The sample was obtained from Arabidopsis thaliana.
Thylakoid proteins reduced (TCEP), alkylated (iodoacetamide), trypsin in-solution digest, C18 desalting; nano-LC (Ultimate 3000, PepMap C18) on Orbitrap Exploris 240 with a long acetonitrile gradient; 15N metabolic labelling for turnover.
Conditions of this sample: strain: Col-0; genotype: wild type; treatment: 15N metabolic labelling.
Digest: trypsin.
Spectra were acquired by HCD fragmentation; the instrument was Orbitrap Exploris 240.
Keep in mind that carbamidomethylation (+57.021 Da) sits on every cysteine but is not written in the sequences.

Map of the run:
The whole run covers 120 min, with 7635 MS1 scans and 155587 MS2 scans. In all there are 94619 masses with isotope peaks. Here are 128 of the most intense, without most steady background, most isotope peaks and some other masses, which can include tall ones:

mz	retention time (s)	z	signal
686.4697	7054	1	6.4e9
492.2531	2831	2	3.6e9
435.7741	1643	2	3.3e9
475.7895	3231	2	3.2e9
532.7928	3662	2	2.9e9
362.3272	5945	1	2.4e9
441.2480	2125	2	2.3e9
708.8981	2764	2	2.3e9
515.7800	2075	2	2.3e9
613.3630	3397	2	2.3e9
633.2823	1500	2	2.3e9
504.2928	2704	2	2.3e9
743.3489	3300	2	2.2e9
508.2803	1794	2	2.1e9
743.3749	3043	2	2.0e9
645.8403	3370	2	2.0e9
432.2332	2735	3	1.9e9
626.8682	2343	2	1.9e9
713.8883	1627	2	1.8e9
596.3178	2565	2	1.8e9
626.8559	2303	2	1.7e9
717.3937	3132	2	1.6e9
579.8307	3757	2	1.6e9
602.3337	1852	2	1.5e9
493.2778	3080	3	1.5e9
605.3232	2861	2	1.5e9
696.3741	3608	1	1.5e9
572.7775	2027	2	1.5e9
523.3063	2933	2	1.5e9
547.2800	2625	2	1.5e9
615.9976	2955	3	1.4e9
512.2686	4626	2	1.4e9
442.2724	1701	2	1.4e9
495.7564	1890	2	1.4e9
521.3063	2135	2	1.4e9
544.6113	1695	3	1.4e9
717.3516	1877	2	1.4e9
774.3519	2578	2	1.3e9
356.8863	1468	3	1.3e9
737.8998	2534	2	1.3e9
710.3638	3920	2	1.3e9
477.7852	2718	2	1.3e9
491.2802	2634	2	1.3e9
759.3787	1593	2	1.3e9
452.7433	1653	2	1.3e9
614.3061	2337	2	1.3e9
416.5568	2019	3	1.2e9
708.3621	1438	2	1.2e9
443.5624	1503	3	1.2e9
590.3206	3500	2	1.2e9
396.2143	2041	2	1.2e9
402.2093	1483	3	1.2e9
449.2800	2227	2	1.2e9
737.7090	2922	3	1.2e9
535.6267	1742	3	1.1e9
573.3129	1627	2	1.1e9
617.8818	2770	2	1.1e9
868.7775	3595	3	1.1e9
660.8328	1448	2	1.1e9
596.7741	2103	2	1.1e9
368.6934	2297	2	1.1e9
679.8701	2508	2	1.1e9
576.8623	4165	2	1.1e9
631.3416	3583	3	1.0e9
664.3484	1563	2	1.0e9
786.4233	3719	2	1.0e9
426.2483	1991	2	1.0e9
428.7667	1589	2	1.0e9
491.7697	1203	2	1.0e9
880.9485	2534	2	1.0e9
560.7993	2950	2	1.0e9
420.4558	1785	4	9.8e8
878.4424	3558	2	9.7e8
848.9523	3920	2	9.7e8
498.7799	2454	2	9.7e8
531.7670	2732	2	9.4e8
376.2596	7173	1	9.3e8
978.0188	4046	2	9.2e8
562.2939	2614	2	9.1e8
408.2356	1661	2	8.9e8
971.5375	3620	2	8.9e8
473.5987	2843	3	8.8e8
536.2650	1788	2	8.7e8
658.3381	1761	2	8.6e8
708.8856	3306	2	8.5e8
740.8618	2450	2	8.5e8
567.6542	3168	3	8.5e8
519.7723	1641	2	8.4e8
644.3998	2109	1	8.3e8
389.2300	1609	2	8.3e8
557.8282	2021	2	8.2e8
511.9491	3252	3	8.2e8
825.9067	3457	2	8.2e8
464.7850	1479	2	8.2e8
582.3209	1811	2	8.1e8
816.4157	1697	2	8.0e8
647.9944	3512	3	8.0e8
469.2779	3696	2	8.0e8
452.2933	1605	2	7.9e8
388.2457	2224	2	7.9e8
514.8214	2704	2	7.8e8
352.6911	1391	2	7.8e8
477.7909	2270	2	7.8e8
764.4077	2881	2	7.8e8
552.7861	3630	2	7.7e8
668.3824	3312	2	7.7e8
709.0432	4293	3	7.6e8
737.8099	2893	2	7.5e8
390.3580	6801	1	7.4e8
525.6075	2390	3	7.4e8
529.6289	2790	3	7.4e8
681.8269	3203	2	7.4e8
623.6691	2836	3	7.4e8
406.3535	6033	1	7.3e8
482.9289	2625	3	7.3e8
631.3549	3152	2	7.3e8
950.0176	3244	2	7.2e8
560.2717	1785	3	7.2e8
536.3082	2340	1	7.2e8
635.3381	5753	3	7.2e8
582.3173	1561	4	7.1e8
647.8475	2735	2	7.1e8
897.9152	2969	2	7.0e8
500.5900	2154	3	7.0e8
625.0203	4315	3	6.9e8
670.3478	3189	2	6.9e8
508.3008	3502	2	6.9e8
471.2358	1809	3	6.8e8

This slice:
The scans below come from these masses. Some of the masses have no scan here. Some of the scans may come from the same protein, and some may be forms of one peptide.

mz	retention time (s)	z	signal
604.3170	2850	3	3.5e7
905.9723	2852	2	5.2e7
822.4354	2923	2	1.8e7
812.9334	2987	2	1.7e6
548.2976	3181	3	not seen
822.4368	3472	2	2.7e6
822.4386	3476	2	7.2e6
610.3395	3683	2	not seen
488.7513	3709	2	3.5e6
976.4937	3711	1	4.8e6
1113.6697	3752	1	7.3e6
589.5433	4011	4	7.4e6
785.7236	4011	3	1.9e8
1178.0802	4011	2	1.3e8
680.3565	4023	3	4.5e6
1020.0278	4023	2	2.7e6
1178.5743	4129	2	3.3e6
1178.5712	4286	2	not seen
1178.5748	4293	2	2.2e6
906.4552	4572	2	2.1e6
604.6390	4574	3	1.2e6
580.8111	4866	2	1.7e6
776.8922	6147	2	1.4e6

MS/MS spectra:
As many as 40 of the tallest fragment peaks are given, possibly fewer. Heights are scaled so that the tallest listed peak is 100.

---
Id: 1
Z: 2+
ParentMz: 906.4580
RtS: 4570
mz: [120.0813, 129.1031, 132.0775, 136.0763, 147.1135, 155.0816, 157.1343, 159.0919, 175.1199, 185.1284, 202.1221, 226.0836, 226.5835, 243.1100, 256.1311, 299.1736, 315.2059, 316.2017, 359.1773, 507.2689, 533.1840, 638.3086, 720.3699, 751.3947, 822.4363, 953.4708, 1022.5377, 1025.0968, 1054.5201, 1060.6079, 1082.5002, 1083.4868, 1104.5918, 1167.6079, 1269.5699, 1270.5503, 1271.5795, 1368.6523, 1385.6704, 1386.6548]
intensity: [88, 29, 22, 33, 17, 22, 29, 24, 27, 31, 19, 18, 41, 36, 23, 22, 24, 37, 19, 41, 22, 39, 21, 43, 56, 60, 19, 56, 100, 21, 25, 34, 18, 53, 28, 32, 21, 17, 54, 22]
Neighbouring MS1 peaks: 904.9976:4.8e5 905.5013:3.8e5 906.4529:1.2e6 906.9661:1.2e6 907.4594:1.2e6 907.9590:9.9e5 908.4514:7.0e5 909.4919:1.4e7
Annotated peaks: 175.1199 [y1] | 507.2689 [y5] | 638.3086 [y6] | 751.3947 [y7] | 822.4363 [y8] | 953.4708 [y9] | 1054.5201 [y10] | 1167.6079 [y11] | 1385.6704 [y12] | 185.1284 [b2] | 299.1736 [b3] | 1368.6523 [y12-NH3] | 157.1343 [a2] | 243.1100 [internal NQ] | 359.1773 [internal LMGG] | 120.0813 [imm(F)] | 159.0919 [imm(W)]
Assignment: LANQW[Dioxidation]LTMALMGGFAR
Estimated probability: 90%

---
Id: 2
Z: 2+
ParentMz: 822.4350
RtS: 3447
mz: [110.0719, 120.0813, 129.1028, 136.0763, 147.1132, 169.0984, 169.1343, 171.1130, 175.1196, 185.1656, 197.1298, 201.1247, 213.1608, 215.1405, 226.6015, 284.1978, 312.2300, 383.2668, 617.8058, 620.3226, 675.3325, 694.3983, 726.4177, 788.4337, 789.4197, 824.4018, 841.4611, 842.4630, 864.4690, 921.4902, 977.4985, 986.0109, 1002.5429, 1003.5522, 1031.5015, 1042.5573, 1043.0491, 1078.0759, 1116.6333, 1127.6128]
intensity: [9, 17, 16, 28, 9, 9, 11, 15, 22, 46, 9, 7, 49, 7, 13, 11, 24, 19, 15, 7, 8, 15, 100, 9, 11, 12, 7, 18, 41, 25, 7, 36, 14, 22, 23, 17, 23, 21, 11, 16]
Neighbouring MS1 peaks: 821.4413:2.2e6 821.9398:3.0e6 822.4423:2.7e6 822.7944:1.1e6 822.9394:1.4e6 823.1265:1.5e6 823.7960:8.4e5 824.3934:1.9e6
Annotated peaks: 147.1132 [y1] | 675.3325 [y6] | 1002.5429 [y9] | 171.1130 [b2] | 129.1028 [y1-H2O]
Assignment: IGNN[Deamidated]EITILVNDAEK
Estimated probability: 25%
Close rivals: IGN[Deamidated]NEITILVNDAEK, probability 25%; IGNNEITILVNDAEK via the M+1 peak, probability 10%

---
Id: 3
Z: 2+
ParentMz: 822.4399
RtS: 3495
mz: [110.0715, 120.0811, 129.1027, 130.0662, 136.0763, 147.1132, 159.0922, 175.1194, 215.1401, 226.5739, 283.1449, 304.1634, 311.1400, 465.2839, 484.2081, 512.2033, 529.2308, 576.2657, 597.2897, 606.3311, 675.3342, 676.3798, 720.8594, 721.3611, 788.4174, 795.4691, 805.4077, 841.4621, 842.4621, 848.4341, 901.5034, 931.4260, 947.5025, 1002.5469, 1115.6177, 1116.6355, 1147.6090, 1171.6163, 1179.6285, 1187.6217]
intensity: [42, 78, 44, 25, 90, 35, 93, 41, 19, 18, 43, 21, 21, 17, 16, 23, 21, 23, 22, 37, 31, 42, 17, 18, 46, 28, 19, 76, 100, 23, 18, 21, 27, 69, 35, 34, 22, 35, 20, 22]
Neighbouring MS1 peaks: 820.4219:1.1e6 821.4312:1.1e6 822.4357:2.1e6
Annotated peaks: 147.1132 [y1] | 576.2657 [y5] | 675.3342 [y6] | 788.4174 [y7] | 901.5034 [y8] | 1002.5469 [y9] | 529.2308 [b5] | 129.1027 [y1-H2O] | 512.2033 [b5-NH3]
Assignment: IGN[Deamidated]NEITILVNDAEK
Estimated probability: 70%
Close rivals: IGNN[Deamidated]EITILVNDAEK, probability 20%; IGNNEITILVNDAEK via the M+1 peak, probability 5%

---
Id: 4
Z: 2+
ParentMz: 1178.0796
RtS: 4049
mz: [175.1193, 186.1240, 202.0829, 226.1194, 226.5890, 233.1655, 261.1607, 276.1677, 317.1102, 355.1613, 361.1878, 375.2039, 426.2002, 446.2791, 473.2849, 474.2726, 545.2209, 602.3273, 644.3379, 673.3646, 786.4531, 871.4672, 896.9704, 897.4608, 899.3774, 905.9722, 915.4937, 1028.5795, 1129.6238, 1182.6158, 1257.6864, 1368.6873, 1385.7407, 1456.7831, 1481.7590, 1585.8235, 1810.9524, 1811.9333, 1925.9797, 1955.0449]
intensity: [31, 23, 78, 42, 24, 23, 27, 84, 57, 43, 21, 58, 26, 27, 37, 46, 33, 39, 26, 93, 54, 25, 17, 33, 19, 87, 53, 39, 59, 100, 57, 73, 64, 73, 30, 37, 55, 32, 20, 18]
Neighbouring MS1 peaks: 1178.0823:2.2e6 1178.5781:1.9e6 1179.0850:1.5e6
Annotated peaks: 175.1193 [y1] | 473.2849 [y4] | 602.3273 [y5] | 673.3646 [y6] | 786.4531 [y7] | 915.4937 [y8] | 1028.5795 [y9] | 1129.6238 [y10] | 1257.6864 [y11] | 1385.7407 [y12] | 1456.7831 [y13] | 1585.8235 [y14] | 1810.9524 [y16] | 905.9722 [y16^2] | 1925.9797 [y17] | 202.0829 [b2] | 317.1102 [b3] | 545.2209 [b5] | 899.3774 [b8] | 896.9704 [y16-H2O^2] | 897.4608 [y16-NH3^2] | 226.1194 [internal PQ] | 355.1613 [internal PQE] | 426.2002 [internal PQEA]
Assignment: NSDIDPQEAQQTLEIAEANLR
Estimated probability: 99%

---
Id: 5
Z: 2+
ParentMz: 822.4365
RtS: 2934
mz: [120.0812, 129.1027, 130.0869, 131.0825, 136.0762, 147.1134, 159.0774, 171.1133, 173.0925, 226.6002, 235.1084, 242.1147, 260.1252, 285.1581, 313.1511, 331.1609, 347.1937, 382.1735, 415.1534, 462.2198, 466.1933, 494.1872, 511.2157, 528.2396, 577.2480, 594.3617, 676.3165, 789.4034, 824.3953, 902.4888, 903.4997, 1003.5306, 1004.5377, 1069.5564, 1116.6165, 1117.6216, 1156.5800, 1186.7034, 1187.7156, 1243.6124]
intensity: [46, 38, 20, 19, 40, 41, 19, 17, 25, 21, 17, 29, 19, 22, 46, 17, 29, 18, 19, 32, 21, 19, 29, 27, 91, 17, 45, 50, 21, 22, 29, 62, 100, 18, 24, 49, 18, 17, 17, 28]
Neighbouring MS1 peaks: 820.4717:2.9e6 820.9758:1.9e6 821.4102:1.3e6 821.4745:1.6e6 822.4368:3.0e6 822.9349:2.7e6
Annotated peaks: 147.1134 [y1] | 347.1937 [y3] | 462.2198 [y4] | 577.2480 [y5] | 676.3165 [y6] | 789.4034 [y7] | 902.4888 [y8] | 1003.5306 [y9] | 1116.6165 [y10] | 171.1133 [b2] | 285.1581 [b3] | 528.2396 [b5] | 129.1027 [y1-H2O] | 130.0869 [y1-NH3] | 382.1735 [b4-NH3] | 511.2157 [b5-NH3]
Assignment: IGNNEITILVN[Deamidated]DAEK
Estimated probability: 99%

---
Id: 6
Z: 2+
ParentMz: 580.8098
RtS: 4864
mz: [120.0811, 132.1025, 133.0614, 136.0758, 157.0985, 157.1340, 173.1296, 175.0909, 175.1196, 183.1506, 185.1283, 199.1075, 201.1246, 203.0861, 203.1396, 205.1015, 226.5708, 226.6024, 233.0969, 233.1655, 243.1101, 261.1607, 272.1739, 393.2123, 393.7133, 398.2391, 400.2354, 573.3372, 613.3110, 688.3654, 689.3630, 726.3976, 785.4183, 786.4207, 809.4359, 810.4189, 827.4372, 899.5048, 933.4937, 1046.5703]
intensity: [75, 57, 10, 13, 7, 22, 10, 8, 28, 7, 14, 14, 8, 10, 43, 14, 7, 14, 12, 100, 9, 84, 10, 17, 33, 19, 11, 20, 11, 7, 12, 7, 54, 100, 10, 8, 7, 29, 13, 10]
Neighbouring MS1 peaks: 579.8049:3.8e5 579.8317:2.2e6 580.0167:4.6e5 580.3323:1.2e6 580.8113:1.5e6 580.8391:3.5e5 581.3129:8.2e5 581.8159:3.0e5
Annotated peaks: 132.1025 [y1] | 203.1396 [y2] | 185.1283 [b2] | 613.3110 [b5] | 726.3976 [b6] | 827.4372 [b7] | 809.4359 [b7-H2O] | 810.4189 [b7-NH3] | 157.1340 [a2]
Assignment: LANQWLTMAL
Estimated probability: 99%

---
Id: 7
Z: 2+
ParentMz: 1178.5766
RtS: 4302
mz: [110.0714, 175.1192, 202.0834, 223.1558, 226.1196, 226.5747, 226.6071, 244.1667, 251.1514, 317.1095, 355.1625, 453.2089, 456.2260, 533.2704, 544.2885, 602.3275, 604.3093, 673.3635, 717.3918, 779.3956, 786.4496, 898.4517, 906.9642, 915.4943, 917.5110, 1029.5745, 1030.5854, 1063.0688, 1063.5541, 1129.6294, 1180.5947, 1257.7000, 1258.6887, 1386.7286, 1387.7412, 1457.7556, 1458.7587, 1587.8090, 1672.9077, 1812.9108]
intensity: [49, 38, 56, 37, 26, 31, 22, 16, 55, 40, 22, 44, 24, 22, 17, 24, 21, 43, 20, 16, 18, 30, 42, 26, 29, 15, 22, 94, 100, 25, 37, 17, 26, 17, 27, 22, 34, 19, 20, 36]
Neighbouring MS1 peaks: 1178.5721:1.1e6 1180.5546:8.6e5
Compared with scan 4, the neutral mass is about 0.99 Da heavier. Shared peaks include scan 4's b3, y1, y5, y6, y7, y8, y10 and y11. Shifted by that mass: scan 4's y12 to 1386.7286, y13 to 1457.7556.
Annotated peaks: 175.1192 [y1] | 602.3275 [y5] | 673.3635 [y6] | 786.4496 [y7] | 915.4943 [y8] | 1129.6294 [y10] | 1257.7000 [y11] | 1386.7286 [y12] | 1457.7556 [y13] | 202.0834 [b2] | 317.1095 [b3] | 355.1625 [internal PQE] | 1387.7412 [y12 isotope] | 1458.7587 [y13 isotope]
Assignment: NSDIDPQEAQ[Deamidated]QTLEIAEANLR
Estimated probability: 55%
Close rivals: NSDIDPQEAQQ[Deamidated]TLEIAEANLR, probability 45%
Positional isomers that this scan does not fully resolve.

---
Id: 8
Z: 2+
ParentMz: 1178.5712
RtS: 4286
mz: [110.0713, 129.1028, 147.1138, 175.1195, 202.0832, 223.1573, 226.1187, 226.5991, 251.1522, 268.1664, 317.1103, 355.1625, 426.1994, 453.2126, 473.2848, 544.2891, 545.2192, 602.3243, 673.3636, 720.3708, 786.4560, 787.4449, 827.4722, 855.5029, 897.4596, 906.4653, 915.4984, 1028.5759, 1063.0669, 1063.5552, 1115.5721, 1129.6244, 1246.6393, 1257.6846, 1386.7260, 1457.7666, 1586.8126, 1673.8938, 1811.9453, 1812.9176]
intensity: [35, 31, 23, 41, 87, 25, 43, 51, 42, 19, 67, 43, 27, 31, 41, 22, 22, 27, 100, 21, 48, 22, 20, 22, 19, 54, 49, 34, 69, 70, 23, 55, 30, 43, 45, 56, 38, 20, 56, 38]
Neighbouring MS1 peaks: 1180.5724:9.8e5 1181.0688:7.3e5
Against scan 4, the neutral mass is about 0.98 Da heavier. The peaks in common include that scan's y4, y5, y6, y7, y8, y9, y10 and y11. Moved by the same mass, divided by the ion's charge: scan 4's y12 to 1386.7260, y13 to 1457.7666, y14 to 1586.8126, y16^2 to 906.4653.
Annotated peaks: 175.1195 [y1] | 473.2848 [y4] | 602.3243 [y5] | 673.3636 [y6] | 786.4560 [y7] | 915.4984 [y8] | 1028.5759 [y9] | 1129.6244 [y10] | 1257.6846 [y11] | 1386.7260 [y12] | 1457.7666 [y13] | 1586.8126 [y14] | 906.4653 [y16^2] | 202.0832 [b2] | 317.1103 [b3] | 545.2192 [b5] | 897.4596 [y16-H2O^2] | 226.1187 [internal PQ] | 355.1625 [internal PQE] | 426.1994 [internal PQEA]
Assignment: NSDIDPQEAQ[Deamidated]QTLEIAEANLR
Estimated probability: 98%

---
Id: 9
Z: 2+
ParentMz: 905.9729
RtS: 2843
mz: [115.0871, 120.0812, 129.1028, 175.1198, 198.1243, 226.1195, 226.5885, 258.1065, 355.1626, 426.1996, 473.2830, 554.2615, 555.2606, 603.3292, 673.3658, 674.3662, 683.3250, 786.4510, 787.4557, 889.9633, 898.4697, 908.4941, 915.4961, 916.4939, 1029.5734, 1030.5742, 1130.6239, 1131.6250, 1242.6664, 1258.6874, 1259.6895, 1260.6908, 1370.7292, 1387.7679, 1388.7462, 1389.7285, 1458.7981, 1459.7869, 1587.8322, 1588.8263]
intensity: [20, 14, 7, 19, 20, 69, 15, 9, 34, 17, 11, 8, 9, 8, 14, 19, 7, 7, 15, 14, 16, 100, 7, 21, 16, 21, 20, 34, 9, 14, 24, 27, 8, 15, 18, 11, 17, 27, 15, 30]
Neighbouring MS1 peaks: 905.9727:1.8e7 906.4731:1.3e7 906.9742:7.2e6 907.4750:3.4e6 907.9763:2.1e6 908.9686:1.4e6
Against scan 4, the neutral mass is about 544.21 Da lighter. Shared peaks include scan 4's y1, y4, y6, y7 and y8. Moved by the same mass: scan 4's b8 to 355.1626 (b3 here).
Annotated peaks: 175.1198 [y1] | 473.2830 [y4] | 673.3658 [y6] | 786.4510 [y7] | 915.4961 [y8] | 226.1195 [b2] | 355.1626 [b3] | 426.1996 [b4] | 554.2615 [b5] | 898.4697 [y8-NH3] | 198.1243 [a2]
Assignment: PQEAQQTLEIAEANLR
Estimated probability: 99%

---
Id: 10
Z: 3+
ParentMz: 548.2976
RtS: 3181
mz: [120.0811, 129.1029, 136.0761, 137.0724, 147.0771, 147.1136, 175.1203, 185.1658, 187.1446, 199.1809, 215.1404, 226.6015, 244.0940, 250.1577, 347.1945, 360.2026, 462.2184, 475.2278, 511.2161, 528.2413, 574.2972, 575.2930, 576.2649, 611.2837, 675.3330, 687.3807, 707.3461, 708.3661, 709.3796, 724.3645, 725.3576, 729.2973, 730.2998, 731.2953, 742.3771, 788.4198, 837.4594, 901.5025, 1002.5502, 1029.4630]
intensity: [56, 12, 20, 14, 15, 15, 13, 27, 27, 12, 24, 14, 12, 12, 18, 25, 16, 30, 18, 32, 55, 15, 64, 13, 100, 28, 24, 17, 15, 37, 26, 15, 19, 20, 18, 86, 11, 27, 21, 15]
Compared with scan 5, the neutral mass is about 0.99 Da lighter. The peaks in common include that scan's b5, y1, y3 and y4. Moved by the same mass: scan 5's y5 to 576.2649, y6 to 675.3330, y7 to 788.4198, y8 to 901.5025, y9 to 1002.5502.
Annotated peaks: 147.1136 [y1] | 347.1945 [y3] | 462.2184 [y4] | 576.2649 [y5] | 675.3330 [y6] | 788.4198 [y7] | 901.5025 [y8] | 1002.5502 [y9] | 528.2413 [b5] | 742.3771 [b7] | 129.1029 [y1-H2O] | 511.2161 [b5-NH3] | 724.3645 [b7-H2O] | 187.1446 [internal IT-CO] | 215.1404 [internal IT] | 244.0940 [internal NE]
Assignment: IGNNEITILVNDAEK
Estimated probability: 99%

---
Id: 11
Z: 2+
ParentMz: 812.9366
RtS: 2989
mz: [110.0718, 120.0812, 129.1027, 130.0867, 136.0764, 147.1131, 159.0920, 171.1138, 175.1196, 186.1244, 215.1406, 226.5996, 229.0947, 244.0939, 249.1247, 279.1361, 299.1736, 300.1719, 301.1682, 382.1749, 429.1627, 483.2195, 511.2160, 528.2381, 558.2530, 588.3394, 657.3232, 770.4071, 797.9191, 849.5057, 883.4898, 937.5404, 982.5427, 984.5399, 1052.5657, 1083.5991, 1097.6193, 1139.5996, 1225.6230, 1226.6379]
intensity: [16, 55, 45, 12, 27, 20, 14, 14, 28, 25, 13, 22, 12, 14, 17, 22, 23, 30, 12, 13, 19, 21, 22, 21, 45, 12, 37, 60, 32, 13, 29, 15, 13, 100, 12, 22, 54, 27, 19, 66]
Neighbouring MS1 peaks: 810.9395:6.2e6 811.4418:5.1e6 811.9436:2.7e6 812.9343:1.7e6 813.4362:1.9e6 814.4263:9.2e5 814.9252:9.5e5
Relative to scan 10, this peptide measures about 18.01 Da lighter. Shared peaks include that scan's b5 and y1. Shifted by that mass: scan 10's y5 to 558.2530, y6 to 657.3232, y7 to 770.4071, y8 to 883.4898, y9 to 984.5399.
Annotated peaks: 147.1131 [y1] | 558.2530 [y5] | 657.3232 [y6] | 770.4071 [y7] | 883.4898 [y8] | 984.5399 [y9] | 1097.6193 [y10] | 171.1138 [b2] | 528.2381 [b5] | 129.1027 [y1-H2O] | 130.0867 [y1-NH3] | 382.1749 [b4-NH3] | 511.2160 [b5-NH3]
Assignment: IGNNEITILVND[Dehydrated]AEK
Estimated probability: 70%
Close rivals: IGNNEITILVNDAE[Dehydrated]K, probability 15%
Positional isomers that this scan does not fully resolve.

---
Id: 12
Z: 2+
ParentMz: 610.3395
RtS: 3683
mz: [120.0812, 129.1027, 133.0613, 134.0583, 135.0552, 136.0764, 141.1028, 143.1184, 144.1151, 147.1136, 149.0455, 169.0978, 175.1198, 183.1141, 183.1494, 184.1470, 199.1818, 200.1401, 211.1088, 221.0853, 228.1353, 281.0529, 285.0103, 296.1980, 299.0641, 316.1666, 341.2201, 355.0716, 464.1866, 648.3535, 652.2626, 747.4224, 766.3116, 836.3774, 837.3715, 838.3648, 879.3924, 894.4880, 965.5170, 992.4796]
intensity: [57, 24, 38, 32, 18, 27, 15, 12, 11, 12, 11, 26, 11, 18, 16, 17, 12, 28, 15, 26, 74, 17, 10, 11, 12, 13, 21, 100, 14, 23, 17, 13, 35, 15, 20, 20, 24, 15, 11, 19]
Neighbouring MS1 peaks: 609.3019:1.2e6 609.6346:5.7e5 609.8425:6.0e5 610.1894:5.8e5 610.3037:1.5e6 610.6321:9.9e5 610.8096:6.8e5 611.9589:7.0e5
Annotated peaks: 175.1198 [y1] | 648.3535 [y6] | 747.4224 [y7] | 894.4880 [y8] | 316.1666 [y3-NH3] | 129.1027 [a2] | 120.0812 [imm(F)]
Assignment: GVPAFVAMLGTR via the M+1 peak
Estimated probability: 90%

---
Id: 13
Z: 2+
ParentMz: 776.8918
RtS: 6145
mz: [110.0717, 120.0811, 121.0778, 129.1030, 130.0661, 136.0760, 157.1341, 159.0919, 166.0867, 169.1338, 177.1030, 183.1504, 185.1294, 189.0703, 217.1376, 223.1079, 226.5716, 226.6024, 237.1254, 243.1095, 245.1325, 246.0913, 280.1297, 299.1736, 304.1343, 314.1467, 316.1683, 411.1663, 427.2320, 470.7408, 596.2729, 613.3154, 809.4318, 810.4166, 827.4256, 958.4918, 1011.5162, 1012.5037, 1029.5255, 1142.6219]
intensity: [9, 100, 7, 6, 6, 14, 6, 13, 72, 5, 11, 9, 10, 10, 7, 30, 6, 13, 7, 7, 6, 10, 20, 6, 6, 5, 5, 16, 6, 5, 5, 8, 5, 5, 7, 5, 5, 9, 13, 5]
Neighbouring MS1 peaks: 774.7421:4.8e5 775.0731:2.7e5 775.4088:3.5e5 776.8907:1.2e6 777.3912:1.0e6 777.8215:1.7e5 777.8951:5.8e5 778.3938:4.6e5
Annotated peaks: 166.0867 [y1] | 223.1079 [y2] | 280.1297 [y3] | 411.1663 [y4] | 185.1294 [b2] | 299.1736 [b3] | 427.2320 [b4] | 613.3154 [b5] | 958.4918 [b8] | 1029.5255 [b9] | 1142.6219 [b10] | 596.2729 [b5-NH3] | 809.4318 [b7-H2O] | 810.4166 [b7-NH3] | 1011.5162 [b9-H2O] | 1012.5037 [b9-NH3] | 157.1341 [a2] | 189.0703 [internal MG] | 217.1376 [internal LM-CO] | 243.1095 [internal NQ] | 245.1325 [internal LM] | 246.0913 [internal MGG] | 304.1343 [internal TMA] | 314.1467 [internal ANQ] | 316.1683 [internal MAL] | 120.0811 [imm(F)] | 159.0919 [imm(W)]
Assignment: LANQWLTMALMGGF
Estimated probability: 99%

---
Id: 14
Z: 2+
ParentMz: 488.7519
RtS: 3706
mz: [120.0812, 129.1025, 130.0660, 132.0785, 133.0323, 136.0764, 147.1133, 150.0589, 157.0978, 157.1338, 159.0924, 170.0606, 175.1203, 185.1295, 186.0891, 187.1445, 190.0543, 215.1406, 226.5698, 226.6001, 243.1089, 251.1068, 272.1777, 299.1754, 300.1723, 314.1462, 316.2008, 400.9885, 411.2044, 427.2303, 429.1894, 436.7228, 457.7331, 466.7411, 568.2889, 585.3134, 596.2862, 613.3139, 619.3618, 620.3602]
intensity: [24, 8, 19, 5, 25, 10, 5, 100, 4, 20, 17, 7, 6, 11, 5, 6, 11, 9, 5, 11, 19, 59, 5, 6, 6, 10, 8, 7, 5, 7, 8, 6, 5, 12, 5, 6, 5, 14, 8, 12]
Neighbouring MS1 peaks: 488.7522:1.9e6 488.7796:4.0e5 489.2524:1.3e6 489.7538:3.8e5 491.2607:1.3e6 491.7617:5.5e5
Against scan 13, this peptide measures about 576.28 Da lighter. Shared peaks include scan 13's b2, b3, b4 and b5.
Annotated peaks: 150.0589 [y1] | 251.1068 [y2] | 185.1295 [b2] | 299.1754 [b3] | 427.2303 [b4] | 613.3139 [b5] | 596.2862 [b5-NH3] | 157.1338 [a2] | 585.3134 [a5] | 186.0891 [internal AN] | 187.1445 [internal LT-CO] | 215.1406 [internal LT] | 243.1089 [internal NQ] | 272.1777 [internal WL-CO] | 300.1723 [internal WL] | 314.1462 [internal ANQ] | 429.1894 [internal NQW] | 159.0924 [imm(W)]
Assignment: LANQWLTM
Estimated probability: 99%

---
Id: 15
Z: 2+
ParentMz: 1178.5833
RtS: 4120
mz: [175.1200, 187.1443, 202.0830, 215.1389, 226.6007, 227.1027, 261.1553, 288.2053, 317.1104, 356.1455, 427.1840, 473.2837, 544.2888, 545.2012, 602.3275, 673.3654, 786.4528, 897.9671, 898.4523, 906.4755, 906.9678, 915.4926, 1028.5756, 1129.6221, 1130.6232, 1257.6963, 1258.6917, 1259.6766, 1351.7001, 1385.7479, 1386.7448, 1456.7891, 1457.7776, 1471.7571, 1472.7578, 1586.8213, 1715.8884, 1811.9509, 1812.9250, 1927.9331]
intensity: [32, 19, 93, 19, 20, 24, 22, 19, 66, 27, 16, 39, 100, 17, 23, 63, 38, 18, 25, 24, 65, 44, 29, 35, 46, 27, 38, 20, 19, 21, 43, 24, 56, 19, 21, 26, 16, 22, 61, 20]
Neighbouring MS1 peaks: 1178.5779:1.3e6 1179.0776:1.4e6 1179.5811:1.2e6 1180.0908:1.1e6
Annotated peaks: 175.1200 [y1] | 288.2053 [y2] | 473.2837 [y4] | 602.3275 [y5] | 673.3654 [y6] | 786.4528 [y7] | 915.4926 [y8] | 1028.5756 [y9] | 1129.6221 [y10] | 1257.6963 [y11] | 1385.7479 [y12] | 1456.7891 [y13] | 202.0830 [b2] | 317.1104 [b3] | 187.1443 [internal TL-CO] | 215.1389 [internal TL] | 1130.6232 [y10 isotope] | 1258.6917 [y11 isotope] | 1386.7448 [y12 isotope]
Assignment: NSDIDPQEAQQTLEIAEANLR via the M+1 peak
Estimated probability: 65%
Close rivals: NSDIDPQEAQ[Deamidated]QTLEIAEANLR, probability 15%

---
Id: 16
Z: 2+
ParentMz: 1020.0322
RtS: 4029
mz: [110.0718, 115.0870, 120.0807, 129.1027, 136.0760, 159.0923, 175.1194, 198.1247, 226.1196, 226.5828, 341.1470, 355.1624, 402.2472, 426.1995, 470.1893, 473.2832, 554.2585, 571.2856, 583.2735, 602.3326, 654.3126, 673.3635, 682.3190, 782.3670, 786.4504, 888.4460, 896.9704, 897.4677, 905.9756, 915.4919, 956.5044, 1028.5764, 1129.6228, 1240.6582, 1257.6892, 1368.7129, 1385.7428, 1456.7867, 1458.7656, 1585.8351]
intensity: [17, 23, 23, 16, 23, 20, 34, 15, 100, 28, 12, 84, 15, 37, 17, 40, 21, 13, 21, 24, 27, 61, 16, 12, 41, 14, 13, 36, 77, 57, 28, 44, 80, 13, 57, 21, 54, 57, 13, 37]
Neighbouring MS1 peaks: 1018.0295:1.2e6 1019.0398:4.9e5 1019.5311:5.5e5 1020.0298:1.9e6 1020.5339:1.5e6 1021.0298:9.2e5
Relative to scan 9, this peptide measures about 228.12 Da heavier. Recurring here: that scan's y1, y4, y6, y7 and y8. Moved by the same mass: scan 9's b3 to 583.2735 (b5 here), b4 to 654.3126 (b6 here), b5 to 782.3670 (b7 here).
Annotated peaks: 175.1194 [y1] | 402.2472 [y3] | 473.2832 [y4] | 602.3326 [y5] | 673.3635 [y6] | 786.4504 [y7] | 915.4919 [y8] | 1028.5764 [y9] | 1129.6228 [y10] | 1257.6892 [y11] | 1385.7428 [y12] | 1456.7867 [y13] | 1585.8351 [y14] | 905.9756 [y16^2] | 583.2735 [b5] | 654.3126 [b6] | 782.3670 [b7] | 1240.6582 [y11-NH3] | 1368.7129 [y12-NH3] | 896.9704 [y16-H2O^2] | 198.1247 [internal PQ-CO] | 226.1196 [internal PQ] | 341.1470 [internal DPQ] | 355.1624 [internal PQE] | 426.1995 [internal PQEA] | 470.1893 [internal DPQE] | 554.2585 [internal PQEAQ] | 682.3190 [internal PQEAQQ]
Assignment: IDPQEAQQTLEIAEANLR
Estimated probability: 99%

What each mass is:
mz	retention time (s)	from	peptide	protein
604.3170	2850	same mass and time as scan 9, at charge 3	PQEAQQTLEIAEANLR	atpE
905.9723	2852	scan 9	PQEAQQTLEIAEANLR	atpE
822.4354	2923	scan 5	IGNNEITILVN[Deamidated]DAEK	atpE
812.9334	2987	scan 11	IGNNEITILVND[Dehydrated]AEK (site uncertain)	atpE
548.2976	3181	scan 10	IGNNEITILVNDAEK	atpE
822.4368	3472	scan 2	IGNN[Deamidated]EITILVNDAEK (only a guess)	atpE, if the peptide is right
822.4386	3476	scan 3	IGN[Deamidated]NEITILVNDAEK (modification uncertain)	atpE
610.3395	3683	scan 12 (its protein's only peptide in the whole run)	GVPAFVAMLGTR via the M+1 peak	QUA3 (rests on one peptide)
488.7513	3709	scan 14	LANQWLTM	atpE
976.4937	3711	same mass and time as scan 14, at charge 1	LANQWLTM	atpE
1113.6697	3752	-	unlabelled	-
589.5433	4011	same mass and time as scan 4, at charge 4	NSDIDPQEAQQTLEIAEANLR	atpE
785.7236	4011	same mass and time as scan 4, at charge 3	NSDIDPQEAQQTLEIAEANLR	atpE
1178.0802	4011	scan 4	NSDIDPQEAQQTLEIAEANLR	atpE
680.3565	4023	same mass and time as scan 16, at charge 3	IDPQEAQQTLEIAEANLR	atpE
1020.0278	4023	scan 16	IDPQEAQQTLEIAEANLR	atpE
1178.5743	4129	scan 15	NSDIDPQEAQQTLEIAEANLR via the M+1 peak (modification uncertain)	atpE
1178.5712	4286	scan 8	NSDIDPQEAQ[Deamidated]QTLEIAEANLR	atpE
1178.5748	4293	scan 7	NSDIDPQEAQ[Deamidated]QTLEIAEANLR (site uncertain)	atpE
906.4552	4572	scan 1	LANQW[Dioxidation]LTMALMGGFAR	atpE
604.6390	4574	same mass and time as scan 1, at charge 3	LANQW[Dioxidation]LTMALMGGFAR	atpE
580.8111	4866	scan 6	LANQWLTMAL	atpE
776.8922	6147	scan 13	LANQWLTMALMGGF	atpE

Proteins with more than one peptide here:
- Scans 1, 3, 4, 5, 6, 7, 8, 9, 10, 11, 13, 14, 15 and 16: 8 peptides of ATP synthase epsilon chain, chloroplastic (atpE, P09468). These scans cover residues 53-104 of its 132 residues. Scan 2 may belong here too.